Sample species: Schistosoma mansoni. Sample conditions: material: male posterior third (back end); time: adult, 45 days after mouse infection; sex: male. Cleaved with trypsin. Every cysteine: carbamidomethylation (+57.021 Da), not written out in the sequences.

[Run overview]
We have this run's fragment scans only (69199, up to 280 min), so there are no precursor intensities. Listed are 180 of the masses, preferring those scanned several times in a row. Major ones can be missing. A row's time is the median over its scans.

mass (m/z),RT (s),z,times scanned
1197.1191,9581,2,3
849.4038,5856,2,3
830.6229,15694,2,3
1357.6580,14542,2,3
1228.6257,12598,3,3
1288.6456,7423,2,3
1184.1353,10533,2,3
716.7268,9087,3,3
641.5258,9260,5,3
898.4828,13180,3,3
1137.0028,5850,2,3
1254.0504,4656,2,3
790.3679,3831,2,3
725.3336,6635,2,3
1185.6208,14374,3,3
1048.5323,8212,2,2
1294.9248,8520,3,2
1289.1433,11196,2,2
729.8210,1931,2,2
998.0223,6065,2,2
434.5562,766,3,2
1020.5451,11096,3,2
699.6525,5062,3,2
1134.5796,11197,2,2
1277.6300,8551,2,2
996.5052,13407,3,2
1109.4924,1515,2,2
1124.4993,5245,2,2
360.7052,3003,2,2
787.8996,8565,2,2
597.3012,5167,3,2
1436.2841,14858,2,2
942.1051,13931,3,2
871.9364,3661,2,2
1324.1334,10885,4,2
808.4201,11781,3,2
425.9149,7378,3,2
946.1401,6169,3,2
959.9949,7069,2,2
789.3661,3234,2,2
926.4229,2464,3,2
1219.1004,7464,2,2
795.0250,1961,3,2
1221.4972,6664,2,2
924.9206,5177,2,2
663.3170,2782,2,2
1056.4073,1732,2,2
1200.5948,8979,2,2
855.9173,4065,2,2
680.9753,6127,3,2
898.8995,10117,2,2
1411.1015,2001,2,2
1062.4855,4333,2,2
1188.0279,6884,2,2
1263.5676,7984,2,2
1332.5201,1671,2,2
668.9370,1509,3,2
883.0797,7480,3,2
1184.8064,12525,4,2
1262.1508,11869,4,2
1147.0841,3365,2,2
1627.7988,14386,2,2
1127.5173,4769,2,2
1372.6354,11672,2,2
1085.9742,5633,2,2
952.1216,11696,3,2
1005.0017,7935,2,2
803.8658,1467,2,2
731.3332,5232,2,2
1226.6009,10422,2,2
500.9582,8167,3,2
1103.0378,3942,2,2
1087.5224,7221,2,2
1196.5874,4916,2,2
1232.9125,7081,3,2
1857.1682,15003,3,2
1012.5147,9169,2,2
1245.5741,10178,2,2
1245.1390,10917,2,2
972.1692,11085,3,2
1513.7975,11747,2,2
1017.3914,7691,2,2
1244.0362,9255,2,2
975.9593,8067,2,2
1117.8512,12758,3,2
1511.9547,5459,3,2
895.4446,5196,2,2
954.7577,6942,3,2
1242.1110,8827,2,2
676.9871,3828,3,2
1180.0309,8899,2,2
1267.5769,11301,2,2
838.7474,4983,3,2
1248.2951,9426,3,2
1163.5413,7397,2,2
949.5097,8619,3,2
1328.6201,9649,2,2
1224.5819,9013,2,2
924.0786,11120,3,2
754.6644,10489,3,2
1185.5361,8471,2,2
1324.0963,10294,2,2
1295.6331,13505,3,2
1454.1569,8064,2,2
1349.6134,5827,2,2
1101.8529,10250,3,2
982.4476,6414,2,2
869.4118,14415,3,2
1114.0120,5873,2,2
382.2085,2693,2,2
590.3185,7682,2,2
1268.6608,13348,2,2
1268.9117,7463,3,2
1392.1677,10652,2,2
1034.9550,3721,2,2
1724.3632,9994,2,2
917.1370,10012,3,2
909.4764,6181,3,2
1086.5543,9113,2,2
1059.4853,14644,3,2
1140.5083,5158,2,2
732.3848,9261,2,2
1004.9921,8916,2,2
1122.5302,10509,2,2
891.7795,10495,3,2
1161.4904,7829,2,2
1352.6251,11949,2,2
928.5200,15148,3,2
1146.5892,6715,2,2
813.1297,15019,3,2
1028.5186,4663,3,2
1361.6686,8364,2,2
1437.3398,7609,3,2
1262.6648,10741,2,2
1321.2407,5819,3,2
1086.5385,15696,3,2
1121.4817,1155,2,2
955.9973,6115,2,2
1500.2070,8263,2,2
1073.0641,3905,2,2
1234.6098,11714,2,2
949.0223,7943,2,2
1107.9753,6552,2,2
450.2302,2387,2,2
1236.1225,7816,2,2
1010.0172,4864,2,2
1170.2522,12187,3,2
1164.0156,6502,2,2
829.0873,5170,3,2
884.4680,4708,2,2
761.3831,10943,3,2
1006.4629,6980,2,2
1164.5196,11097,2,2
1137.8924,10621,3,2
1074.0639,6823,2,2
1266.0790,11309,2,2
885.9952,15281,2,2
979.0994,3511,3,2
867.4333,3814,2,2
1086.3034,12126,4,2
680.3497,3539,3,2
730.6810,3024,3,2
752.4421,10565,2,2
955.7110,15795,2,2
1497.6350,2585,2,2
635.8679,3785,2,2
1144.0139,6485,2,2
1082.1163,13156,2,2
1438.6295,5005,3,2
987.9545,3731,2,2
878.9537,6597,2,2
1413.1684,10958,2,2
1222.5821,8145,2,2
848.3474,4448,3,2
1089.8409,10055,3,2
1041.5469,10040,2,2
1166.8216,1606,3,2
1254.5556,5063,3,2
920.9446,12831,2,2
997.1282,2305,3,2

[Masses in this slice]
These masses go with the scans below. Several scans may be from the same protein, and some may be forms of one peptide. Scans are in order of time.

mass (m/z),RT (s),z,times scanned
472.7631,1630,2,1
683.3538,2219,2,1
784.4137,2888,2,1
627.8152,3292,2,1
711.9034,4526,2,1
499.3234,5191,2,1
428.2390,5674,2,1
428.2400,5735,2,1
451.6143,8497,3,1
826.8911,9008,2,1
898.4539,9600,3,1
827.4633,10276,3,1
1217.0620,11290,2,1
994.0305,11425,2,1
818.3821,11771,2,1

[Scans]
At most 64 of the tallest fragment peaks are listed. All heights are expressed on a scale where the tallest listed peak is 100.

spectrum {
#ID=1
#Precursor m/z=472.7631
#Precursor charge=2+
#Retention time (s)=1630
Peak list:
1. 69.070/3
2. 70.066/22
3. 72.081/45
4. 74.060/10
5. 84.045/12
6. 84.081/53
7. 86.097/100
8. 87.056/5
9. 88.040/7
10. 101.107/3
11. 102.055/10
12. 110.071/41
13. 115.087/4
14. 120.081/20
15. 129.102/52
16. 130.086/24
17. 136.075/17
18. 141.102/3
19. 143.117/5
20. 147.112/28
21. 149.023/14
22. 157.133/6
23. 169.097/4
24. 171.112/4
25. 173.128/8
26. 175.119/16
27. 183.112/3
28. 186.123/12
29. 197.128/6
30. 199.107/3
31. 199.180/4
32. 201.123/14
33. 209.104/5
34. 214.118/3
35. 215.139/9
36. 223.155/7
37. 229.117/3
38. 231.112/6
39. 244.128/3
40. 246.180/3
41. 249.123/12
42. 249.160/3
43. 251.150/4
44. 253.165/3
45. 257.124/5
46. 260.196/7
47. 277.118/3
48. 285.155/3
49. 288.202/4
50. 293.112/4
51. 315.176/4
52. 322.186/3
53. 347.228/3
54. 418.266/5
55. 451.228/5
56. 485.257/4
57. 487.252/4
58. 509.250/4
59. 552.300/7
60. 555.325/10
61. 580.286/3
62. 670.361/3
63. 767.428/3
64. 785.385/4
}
Fragment ions: 72.081 -> imm V, 74.060 -> imm T, 84.045 -> imm E-H2O, 84.081 -> imm K-NH3, 86.097 -> imm L/I, 101.107 -> imm K, 102.055 -> a1, 110.071 -> imm H, 120.081 -> imm F, 129.102 -> y1-H2O, 130.086 -> y1-NH3, 147.112 -> y1, 201.123 -> y4-NH3^2, 209.104 -> internal-HA, 223.155 -> internal-IH-CO, 246.180 -> y2, 249.123 -> a2, 251.150 -> internal-IH, 277.118 -> b2, 322.186 -> internal-IHA, 347.228 -> y3, 418.266 -> y4, 509.250 -> b4-H2O, 555.325 -> y5, 580.286 -> b5-H2O
Candidate peptides:
- EFIHATVK | near certain
From: Prenylcys_lyase domain-containing protein (A0A3Q0KKU2)

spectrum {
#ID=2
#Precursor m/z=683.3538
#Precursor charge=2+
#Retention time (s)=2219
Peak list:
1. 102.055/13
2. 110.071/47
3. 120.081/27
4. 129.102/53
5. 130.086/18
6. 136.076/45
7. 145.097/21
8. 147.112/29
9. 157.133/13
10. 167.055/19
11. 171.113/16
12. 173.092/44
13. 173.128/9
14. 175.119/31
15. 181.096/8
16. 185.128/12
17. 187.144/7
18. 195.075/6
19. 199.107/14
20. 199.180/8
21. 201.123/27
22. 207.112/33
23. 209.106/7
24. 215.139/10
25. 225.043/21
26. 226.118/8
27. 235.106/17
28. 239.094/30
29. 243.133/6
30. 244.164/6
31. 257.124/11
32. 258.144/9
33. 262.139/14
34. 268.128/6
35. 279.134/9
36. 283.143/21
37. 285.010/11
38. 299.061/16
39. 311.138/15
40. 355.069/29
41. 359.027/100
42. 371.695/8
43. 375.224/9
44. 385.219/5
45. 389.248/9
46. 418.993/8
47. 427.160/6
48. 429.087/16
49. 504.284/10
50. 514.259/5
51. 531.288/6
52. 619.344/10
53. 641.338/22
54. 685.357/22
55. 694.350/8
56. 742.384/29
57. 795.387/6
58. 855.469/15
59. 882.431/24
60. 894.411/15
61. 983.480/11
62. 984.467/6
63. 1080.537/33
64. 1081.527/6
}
Fragment ions: 129.102 -> y1-H2O, 130.086 -> y1-NH3, 136.076 -> imm Y, 145.097 -> a2, 147.112 -> y1, 173.092 -> b2, 258.144 -> y2-NH3, 385.219 -> y3-H2O, 514.259 -> y4-NH3, 531.288 -> y4, 694.350 -> y5, 882.431 -> y7, 983.480 -> y8, 1080.537 -> y9
Candidate peptides:
- TAIPTSTYQQQK | near certain
From: RNA-binding protein Luc7-like 2 (G4VSN5)

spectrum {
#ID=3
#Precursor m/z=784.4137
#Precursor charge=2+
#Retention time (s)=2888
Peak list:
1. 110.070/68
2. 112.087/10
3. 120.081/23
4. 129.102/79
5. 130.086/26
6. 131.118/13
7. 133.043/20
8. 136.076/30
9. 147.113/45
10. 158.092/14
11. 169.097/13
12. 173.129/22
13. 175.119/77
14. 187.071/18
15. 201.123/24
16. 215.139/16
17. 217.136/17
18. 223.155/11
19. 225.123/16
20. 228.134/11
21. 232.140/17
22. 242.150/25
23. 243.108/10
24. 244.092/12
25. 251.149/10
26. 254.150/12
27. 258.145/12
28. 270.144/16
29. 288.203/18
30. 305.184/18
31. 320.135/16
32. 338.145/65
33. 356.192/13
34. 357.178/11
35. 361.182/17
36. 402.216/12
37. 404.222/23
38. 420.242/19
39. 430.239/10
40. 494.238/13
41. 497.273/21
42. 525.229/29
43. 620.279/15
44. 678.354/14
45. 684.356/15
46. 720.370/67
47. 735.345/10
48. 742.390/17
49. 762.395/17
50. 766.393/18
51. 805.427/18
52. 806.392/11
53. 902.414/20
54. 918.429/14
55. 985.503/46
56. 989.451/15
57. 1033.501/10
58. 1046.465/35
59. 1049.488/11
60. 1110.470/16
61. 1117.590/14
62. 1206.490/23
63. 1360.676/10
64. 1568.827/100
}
Fragment ions: 110.070 -> imm H, 129.102 -> y1-H2O, 130.086 -> y1-NH3, 147.113 -> y1, 305.184 -> y3, 320.135 -> b3-H2O, 338.145 -> b3, 684.356 -> y12^2, 762.395 -> y7, 1117.590 -> y10
Candidate peptides:
- AEHINQLSEQIGTK | very likely
From: RNA-binding protein Luc7-like 2 (G4VSN5)

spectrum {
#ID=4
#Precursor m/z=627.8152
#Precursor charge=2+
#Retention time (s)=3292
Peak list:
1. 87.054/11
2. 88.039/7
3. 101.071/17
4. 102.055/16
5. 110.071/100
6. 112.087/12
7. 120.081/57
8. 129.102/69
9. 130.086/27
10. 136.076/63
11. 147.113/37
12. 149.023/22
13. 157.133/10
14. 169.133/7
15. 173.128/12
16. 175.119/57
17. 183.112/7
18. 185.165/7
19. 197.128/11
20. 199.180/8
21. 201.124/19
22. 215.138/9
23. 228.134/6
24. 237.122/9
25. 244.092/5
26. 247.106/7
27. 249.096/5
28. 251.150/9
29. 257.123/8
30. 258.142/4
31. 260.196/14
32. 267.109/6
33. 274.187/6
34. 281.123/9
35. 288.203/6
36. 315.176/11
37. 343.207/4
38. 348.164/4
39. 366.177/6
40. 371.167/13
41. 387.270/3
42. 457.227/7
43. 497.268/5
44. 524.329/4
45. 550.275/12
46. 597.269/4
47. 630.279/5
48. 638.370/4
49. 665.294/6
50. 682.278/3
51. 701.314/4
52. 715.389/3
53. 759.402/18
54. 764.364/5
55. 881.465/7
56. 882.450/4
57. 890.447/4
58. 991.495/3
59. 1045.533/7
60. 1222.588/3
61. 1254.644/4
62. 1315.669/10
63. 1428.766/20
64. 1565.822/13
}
Fragment ions: 87.054 -> imm N, 101.071 -> imm Q, 102.055 -> imm E, 110.071 -> imm H, 112.087 -> imm R-NH3, 136.076 -> imm Y, 175.119 -> y1, 247.106 -> a2, 274.187 -> y2, 387.270 -> y3, 524.329 -> y4, 638.370 -> y5, 881.465 -> y7
Candidate peptides:
- [Gln->pyro-Glu]-QYVNENHIVR | near certain
From: RNA-binding protein Luc7-like 2 (G4VSN5)
Looks chimeric with: ANEHLNRPLAVDNFNR, charge 3, m/z 627.32; its peaks: 550.275 -> y4, 665.294 -> y5, 764.364 -> y6, 1045.533 -> y9, 1428.766 -> y12, 1565.822 -> y13

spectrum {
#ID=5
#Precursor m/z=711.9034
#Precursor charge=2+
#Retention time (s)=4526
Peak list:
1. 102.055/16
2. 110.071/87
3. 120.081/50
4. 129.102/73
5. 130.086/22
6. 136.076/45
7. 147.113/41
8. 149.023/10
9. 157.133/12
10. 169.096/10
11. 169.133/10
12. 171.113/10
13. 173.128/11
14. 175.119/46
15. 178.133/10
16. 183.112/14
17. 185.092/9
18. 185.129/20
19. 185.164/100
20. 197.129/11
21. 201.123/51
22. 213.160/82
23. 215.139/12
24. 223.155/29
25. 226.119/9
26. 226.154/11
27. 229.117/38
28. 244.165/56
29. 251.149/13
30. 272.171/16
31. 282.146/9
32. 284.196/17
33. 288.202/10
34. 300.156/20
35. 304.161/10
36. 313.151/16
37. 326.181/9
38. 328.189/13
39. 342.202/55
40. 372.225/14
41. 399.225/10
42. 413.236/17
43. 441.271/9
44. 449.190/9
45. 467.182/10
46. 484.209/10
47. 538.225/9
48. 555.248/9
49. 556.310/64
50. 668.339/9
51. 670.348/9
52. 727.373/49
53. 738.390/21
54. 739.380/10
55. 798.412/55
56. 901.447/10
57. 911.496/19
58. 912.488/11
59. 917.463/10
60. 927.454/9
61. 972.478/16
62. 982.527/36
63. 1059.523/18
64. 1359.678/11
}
Fragment ions: 102.055 -> imm E, 129.102 -> y1-H2O, 130.086 -> y1-NH3, 147.113 -> y1, 185.164 -> a2, 213.160 -> b2, 226.119 -> internal-GAP, 226.154 -> y2-H2O, 244.165 -> y2, 282.146 -> internal-EVA-H2O, 284.196 -> internal-VAL, 300.156 -> internal-EVA, 313.151 -> internal-PSGA, 328.189 -> internal-VEV, 342.202 -> b3, 372.225 -> y4, 399.225 -> internal-VEVA, 441.271 -> b4, 556.310 -> y6, 670.348 -> y7, 727.373 -> y8, 798.412 -> y9, 911.496 -> y10, 982.527 -> y11
Candidate peptides:
- LVEVALAGNPSGAPK | near certain
From: Prenylcys_lyase domain-containing protein (A0A3Q0KKU2)

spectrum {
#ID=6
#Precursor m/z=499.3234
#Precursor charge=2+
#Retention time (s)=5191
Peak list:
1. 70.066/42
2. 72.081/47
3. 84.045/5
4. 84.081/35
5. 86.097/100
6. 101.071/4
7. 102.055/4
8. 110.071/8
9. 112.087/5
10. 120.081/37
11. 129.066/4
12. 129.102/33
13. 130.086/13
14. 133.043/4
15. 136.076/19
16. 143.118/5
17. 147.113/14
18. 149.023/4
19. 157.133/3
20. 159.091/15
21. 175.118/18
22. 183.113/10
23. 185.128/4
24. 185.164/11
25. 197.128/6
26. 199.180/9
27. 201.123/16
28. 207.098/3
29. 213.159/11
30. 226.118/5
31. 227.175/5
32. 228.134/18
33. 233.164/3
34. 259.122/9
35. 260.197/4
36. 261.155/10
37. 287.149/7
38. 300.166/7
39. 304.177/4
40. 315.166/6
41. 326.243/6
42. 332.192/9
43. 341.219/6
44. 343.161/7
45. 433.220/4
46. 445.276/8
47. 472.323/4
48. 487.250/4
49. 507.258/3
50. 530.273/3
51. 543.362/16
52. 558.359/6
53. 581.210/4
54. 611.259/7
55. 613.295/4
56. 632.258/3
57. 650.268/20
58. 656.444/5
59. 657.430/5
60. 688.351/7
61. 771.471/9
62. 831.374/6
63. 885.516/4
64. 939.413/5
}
Fragment ions: 72.081 -> imm V, 84.081 -> imm K-NH3, 86.097 -> imm L/I, 101.071 -> a2, 129.066 -> b2, 129.102 -> y1-H2O, 130.086 -> y1-NH3, 147.113 -> y1, 228.134 -> b3, 261.155 -> y2, 315.166 -> y3-NH3, 326.243 -> internal-LVI, 332.192 -> y3, 341.219 -> b4, 445.276 -> y4, 558.359 -> y5, 657.430 -> y6
Candidate peptides:
- GAVLVILANK | near certain
From: ADP-ribosylation factor-like protein 1 (G4LXT7)

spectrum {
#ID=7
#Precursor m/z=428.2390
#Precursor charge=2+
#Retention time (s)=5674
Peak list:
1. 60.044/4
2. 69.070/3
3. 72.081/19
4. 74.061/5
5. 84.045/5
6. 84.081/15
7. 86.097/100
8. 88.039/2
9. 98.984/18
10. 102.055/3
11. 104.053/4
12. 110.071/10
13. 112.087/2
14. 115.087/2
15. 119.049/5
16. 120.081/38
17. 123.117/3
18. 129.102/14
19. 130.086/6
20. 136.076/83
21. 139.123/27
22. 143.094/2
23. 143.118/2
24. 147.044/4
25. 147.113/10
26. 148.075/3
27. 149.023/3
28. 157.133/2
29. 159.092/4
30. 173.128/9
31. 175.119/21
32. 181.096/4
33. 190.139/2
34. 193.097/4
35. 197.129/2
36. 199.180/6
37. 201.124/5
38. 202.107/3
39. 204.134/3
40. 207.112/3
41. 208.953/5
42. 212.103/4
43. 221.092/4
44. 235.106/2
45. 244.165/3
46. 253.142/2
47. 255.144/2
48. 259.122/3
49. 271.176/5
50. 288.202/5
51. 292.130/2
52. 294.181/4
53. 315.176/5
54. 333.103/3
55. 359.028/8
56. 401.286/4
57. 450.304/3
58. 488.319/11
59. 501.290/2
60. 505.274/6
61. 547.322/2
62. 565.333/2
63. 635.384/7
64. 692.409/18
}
Fragment ions: 60.044 -> imm S, 86.097 -> imm L/I, 112.087 -> imm R-NH3, 120.081 -> imm F, 136.076 -> imm Y, 173.128 -> internal-SL-CO, 175.119 -> y1, 193.097 -> a2, 201.124 -> internal-SL, 207.112 -> internal-FS-CO, 221.092 -> b2, 235.106 -> internal-FS, 271.176 -> y2-NH3, 288.202 -> y2, 292.130 -> internal-GFS, 401.286 -> y3, 488.319 -> y4, 635.384 -> y5, 692.409 -> y6
Candidate peptides:
- YGFSLLR | near certain
From: Prenylcys_lyase domain-containing protein (A0A3Q0KKU2)

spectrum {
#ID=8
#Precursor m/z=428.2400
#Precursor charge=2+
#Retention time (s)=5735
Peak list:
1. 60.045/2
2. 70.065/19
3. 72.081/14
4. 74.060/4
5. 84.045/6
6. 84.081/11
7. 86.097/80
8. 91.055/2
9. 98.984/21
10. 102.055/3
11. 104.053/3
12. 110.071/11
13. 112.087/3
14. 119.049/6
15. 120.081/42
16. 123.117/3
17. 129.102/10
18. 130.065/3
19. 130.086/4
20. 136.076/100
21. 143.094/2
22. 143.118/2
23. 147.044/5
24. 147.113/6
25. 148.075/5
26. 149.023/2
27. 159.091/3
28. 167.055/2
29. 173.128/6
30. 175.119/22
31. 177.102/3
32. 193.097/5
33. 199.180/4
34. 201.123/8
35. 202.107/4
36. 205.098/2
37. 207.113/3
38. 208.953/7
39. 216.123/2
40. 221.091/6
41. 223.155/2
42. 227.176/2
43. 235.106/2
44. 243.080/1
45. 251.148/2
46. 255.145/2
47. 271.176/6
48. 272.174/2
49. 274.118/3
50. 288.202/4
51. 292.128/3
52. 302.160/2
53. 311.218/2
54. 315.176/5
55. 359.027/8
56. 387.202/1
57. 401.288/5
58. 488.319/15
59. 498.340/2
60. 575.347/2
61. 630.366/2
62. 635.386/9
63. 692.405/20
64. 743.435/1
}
Same precursor as scan 7. Recurring here: scan 7's b2, y1, y2, y3, y4, y5 and y6.
Fragment ions: 60.045 -> imm S, 86.097 -> imm L/I, 112.087 -> imm R-NH3, 120.081 -> imm F, 136.076 -> imm Y, 173.128 -> internal-SL-CO, 175.119 -> y1, 177.102 -> internal-GF-CO, 193.097 -> a2, 199.180 -> internal-LL-CO, 201.123 -> internal-SL, 205.098 -> internal-GF, 207.113 -> internal-FS-CO, 221.091 -> b2, 227.176 -> internal-LL, 235.106 -> internal-FS, 271.176 -> y2-NH3, 274.118 -> internal-GFS-H2O, 288.202 -> y2, 292.128 -> internal-GFS, 401.288 -> y3, 488.319 -> y4, 635.386 -> y5, 692.405 -> y6
Candidate peptides:
- YGFSLLR | near certain
From: Prenylcys_lyase domain-containing protein (A0A3Q0KKU2)

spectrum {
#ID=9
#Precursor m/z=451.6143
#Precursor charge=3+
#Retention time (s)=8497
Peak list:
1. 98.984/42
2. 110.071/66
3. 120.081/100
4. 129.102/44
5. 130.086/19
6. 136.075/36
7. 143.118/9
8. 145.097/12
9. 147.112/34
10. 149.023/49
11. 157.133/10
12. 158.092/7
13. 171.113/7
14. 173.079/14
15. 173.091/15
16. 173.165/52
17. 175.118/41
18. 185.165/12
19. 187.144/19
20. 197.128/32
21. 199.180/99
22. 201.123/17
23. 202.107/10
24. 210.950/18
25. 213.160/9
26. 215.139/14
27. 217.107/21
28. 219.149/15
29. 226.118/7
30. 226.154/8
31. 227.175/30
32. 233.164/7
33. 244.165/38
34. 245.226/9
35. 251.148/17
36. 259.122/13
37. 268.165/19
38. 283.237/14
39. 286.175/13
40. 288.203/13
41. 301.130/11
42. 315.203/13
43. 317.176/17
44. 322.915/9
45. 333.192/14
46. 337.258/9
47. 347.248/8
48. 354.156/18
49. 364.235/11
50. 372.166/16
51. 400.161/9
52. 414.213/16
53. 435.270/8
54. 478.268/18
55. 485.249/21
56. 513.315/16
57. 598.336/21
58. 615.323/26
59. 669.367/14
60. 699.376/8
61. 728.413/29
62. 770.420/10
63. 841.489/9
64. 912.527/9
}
Fragment ions: 110.071 -> imm H, 129.102 -> y1-H2O, 130.086 -> y1-NH3, 136.075 -> imm Y, 147.112 -> y1, 199.180 -> a2, 226.154 -> y2-H2O, 227.175 -> b2, 244.165 -> y2, 268.165 -> internal-LTA-H2O, 286.175 -> internal-LTA, 315.203 -> y3, 364.235 -> internal-ILH, 372.166 -> internal-HYA, 414.213 -> internal-LHY, 435.270 -> internal-AILH, 478.268 -> y4, 485.249 -> internal-LHYA, 615.323 -> y5, 728.413 -> y6, 841.489 -> y7, 912.527 -> y8
Candidate peptides:
- LLLTAILHYAPK | near certain
From: Putative guanine-nucleotide-exchange-factor (A0A5K4E9U7)

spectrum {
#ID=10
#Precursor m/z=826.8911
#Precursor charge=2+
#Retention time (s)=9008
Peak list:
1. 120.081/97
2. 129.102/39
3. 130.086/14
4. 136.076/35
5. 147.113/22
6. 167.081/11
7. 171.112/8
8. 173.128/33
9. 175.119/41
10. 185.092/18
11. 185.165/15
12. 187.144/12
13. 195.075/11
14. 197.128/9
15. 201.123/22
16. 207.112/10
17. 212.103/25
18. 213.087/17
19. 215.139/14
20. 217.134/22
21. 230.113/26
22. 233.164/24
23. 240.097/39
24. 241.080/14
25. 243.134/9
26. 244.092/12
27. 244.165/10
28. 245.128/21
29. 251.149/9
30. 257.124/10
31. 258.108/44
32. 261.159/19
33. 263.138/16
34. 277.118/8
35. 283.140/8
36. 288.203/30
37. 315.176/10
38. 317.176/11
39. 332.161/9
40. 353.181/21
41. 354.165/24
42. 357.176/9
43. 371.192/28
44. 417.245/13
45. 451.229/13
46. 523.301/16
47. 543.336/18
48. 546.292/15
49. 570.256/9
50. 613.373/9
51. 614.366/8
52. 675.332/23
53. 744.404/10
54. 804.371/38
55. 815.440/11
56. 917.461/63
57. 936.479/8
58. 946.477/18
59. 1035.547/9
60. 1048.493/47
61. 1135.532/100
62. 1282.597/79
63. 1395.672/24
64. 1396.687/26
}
Fragment ions: 120.081 -> imm F, 175.119 -> y1, 215.139 -> internal-EL-CO, 230.113 -> a2, 233.164 -> internal-LF-CO, 240.097 -> b2-H2O, 241.080 -> b2-NH3, 243.134 -> internal-EL, 258.108 -> b2, 261.159 -> internal-LF, 288.203 -> y2, 332.161 -> internal-SML, 353.181 -> b3-H2O, 354.165 -> b3-NH3, 371.192 -> b3, 417.245 -> y3, 546.292 -> y4, 675.332 -> y5, 804.371 -> y6, 917.461 -> y7, 1048.493 -> y8, 1135.532 -> y9, 1282.597 -> y10, 1395.672 -> y11, 1396.687 -> y11 M+1
Candidate peptides:
- QELFSMLEEEELR | near certain
From: ADP-ribosylation factor-like protein 1 (G4LXT7)

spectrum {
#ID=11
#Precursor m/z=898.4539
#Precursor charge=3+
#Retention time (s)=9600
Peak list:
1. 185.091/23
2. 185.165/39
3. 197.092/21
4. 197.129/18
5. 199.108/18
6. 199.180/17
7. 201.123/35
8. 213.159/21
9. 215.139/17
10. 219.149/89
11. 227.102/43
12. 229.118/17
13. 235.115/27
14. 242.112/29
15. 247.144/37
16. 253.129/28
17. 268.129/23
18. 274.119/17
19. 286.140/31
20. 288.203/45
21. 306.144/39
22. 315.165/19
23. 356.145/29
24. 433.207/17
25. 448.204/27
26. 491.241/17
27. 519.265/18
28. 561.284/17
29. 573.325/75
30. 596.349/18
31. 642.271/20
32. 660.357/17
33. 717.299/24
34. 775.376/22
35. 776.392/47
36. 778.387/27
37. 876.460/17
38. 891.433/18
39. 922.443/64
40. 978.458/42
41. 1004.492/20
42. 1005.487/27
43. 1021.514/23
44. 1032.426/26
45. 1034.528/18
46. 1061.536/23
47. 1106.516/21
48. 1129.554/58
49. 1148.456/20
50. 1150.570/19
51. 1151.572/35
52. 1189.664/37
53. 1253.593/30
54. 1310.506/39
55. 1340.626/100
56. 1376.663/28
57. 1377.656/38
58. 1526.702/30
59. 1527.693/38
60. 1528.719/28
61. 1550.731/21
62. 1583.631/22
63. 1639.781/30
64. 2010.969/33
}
Fragment ions: 288.203 -> y2, 891.433 -> b17-NH3^2, 1527.693 -> b15-H2O
Candidate peptides:
- LQPGMGTTNSNSSNRRPISAGAAHLR | long shot
- EPDTKKFQYELDALEHLEAFIR via the M+1 peak | long shot
The fragments do not clearly separate these candidates.

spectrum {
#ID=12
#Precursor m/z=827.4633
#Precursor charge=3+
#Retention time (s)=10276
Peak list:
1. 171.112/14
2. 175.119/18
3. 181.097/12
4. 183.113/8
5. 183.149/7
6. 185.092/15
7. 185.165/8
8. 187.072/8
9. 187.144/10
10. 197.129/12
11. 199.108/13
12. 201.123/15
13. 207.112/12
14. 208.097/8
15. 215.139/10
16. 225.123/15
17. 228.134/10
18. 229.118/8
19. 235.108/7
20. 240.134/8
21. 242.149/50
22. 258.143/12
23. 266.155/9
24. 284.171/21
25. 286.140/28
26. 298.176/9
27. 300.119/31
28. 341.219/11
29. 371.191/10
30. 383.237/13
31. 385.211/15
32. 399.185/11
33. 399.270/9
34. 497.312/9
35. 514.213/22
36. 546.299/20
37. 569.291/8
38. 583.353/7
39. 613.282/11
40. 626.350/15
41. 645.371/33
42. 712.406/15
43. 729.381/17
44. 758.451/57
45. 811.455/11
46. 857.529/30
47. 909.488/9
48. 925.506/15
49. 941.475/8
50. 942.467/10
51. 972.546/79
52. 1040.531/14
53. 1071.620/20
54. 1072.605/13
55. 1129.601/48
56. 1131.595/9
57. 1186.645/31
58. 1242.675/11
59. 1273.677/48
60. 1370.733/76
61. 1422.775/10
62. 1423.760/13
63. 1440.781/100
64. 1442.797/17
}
Fragment ions: 225.123 -> b2-NH3, 242.149 -> b2, 284.171 -> y2, 286.140 -> internal-VGE, 341.219 -> b3, 383.237 -> y3, 583.353 -> y5, 626.350 -> b6, 712.406 -> y6, 811.455 -> y7, 909.488 -> b9-H2O, 925.506 -> y8, 1129.601 -> y10, 1242.675 -> y11, 1422.775 -> y13-H2O, 1423.760 -> y13-NH3, 1440.781 -> y13
Candidate peptides:
- LQVGEVVTTIPTIGFNVETVVHK | near certain
From: ADP-ribosylation factor-like protein 1 (G4LXT7)

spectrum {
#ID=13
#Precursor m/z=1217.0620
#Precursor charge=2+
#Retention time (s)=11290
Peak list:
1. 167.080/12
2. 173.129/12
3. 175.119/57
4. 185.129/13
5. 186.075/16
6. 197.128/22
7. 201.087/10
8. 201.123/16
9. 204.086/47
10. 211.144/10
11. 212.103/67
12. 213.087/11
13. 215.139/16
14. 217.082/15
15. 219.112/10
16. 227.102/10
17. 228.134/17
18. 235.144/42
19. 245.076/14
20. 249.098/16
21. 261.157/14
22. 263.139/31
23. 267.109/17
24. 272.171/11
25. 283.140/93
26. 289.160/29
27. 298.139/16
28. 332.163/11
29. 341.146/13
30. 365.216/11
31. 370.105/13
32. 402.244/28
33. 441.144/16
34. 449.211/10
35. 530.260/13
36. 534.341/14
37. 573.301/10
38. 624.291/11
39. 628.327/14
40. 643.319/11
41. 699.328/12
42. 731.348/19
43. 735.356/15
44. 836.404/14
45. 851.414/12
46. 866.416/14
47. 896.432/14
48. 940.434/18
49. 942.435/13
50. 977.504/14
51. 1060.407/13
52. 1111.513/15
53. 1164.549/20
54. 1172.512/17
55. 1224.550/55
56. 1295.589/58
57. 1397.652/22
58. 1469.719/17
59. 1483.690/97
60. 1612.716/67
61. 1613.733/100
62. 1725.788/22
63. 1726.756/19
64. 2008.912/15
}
Fragment ions: 175.119 -> y1, 228.134 -> internal-IGG, 235.144 -> a2, 263.139 -> b2, 283.140 -> internal-PNA, 289.160 -> y3, 402.244 -> y4, 977.504 -> y9, 1224.550 -> y11, 1295.589 -> y12, 1483.690 -> y14, 1612.716 -> y15, 1613.733 -> y15 M+1, 1725.788 -> y16
Candidate peptides:
- VYYPNAIESTASCMEMAIIGGR | very likely
From: Prenylcys_lyase domain-containing protein (A0A3Q0KKU2)

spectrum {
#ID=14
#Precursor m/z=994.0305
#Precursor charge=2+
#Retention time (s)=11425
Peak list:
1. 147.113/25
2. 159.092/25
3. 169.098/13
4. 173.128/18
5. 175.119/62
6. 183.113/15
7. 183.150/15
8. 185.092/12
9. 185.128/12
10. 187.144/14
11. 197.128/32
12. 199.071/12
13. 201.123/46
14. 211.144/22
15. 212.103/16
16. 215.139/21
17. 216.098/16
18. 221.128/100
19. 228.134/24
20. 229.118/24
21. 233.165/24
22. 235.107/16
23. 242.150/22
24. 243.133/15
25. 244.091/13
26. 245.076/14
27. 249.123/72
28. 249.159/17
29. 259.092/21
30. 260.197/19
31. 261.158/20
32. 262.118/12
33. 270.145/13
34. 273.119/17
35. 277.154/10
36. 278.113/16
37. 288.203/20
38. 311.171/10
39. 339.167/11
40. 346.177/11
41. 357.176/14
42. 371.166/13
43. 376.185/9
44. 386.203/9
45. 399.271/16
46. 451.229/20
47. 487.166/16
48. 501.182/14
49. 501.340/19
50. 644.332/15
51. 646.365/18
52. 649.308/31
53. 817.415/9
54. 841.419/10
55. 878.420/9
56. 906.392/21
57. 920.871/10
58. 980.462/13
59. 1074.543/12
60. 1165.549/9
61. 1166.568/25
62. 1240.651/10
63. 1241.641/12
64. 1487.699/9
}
Fragment ions: 147.113 -> y1, 221.128 -> a2, 249.123 -> b2, 260.197 -> y2, 501.340 -> y4, 1240.651 -> y10
Candidate peptides:
- TFLSGQINYSLFDLQLK | very likely
From: Prenylcys_lyase domain-containing protein (A0A3Q0KKU2)

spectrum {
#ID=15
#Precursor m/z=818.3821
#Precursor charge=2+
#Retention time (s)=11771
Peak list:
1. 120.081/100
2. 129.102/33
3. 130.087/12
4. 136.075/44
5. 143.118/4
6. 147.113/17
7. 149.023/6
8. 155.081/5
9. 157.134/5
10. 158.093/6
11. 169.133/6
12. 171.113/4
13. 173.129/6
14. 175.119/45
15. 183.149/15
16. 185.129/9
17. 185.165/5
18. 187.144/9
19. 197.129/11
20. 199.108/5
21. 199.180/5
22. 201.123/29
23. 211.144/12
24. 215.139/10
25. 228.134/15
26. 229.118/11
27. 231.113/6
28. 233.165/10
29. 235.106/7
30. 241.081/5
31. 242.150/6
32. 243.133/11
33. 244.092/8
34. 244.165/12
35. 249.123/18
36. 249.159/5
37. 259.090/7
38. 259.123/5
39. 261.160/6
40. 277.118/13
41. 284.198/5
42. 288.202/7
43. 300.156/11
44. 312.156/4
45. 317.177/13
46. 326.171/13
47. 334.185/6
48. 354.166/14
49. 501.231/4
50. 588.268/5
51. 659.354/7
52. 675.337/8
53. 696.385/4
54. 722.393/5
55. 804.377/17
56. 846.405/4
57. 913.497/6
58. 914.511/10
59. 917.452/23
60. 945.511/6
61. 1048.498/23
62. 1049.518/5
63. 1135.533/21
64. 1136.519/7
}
Relative to scan 10, this peptide measures about 17.02 Da lighter. Shared peaks include that scan's y1, y2, y5, y6, y7, y8 and y9. Shifted by that mass: scan 10's b3 to 354.166.
Fragment ions: 120.081 -> imm F, 158.093 -> y1-NH3, 175.119 -> y1, 241.081 -> b2, 288.202 -> y2, 326.171 -> a3, 354.166 -> b3, 501.231 -> b4, 588.268 -> b5, 675.337 -> y5, 804.377 -> y6, 917.452 -> y7, 1048.498 -> y8, 1135.533 -> y9
Candidate peptides:
- [Gln->pyro-Glu]-QELFSMLEEEELR | near certain
From: ADP-ribosylation factor-like protein 1 (G4LXT7)

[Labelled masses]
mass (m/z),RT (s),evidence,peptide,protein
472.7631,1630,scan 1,EFIHATVK,Prenylcys_lyase domain-containing protein (A0A3Q0KKU2)
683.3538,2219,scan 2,TAIPTSTYQQQK,RNA-binding protein Luc7-like 2 (G4VSN5)
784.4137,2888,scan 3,AEHINQLSEQIGTK,RNA-binding protein Luc7-like 2 (G4VSN5)
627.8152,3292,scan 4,[Gln->pyro-Glu]-QYVNENHIVR,RNA-binding protein Luc7-like 2 (G4VSN5)
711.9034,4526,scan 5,LVEVALAGNPSGAPK,Prenylcys_lyase domain-containing protein (A0A3Q0KKU2)
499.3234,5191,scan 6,GAVLVILANK,ADP-ribosylation factor-like protein 1 (G4LXT7)
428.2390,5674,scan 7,YGFSLLR,Prenylcys_lyase domain-containing protein (A0A3Q0KKU2)
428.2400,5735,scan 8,YGFSLLR,Prenylcys_lyase domain-containing protein (A0A3Q0KKU2)
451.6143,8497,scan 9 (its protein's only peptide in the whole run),LLLTAILHYAPK,Putative guanine-nucleotide-exchange-factor (A0A5K4E9U7) (rests on one peptide)
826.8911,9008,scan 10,QELFSMLEEEELR,ADP-ribosylation factor-like protein 1 (G4LXT7)
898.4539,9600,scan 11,LQPGMGTTNSNSSNRRPISAGAAHLR (only a guess),-
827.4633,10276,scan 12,LQVGEVVTTIPTIGFNVETVVHK,ADP-ribosylation factor-like protein 1 (G4LXT7)
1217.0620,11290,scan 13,VYYPNAIESTASCMEMAIIGGR,Prenylcys_lyase domain-containing protein (A0A3Q0KKU2)
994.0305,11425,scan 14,TFLSGQINYSLFDLQLK,Prenylcys_lyase domain-containing protein (A0A3Q0KKU2)
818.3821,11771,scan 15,[Gln->pyro-Glu]-QELFSMLEEEELR,ADP-ribosylation factor-like protein 1 (G4LXT7)

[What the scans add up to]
- Scans 1, 5, 7, 8, 13 and 14: 5 peptides of Prenylcys_lyase domain-containing protein (A0A3Q0KKU2). These scans cover residues 123-129, 240-262, 323-339 and 444-465 of its 498 residues.
- Scans 2, 3 and 4: 3 peptides of RNA-binding protein Luc7-like 2 (G4VSN5). These scans cover residues 70-83, 122-133 and 177-186 of its 269 residues.
- Scans 6, 10, 12 and 15: 3 peptides of ADP-ribosylation factor-like protein 1 (G4LXT7). These scans cover residues 36-58 and 104-126 of its 180 residues.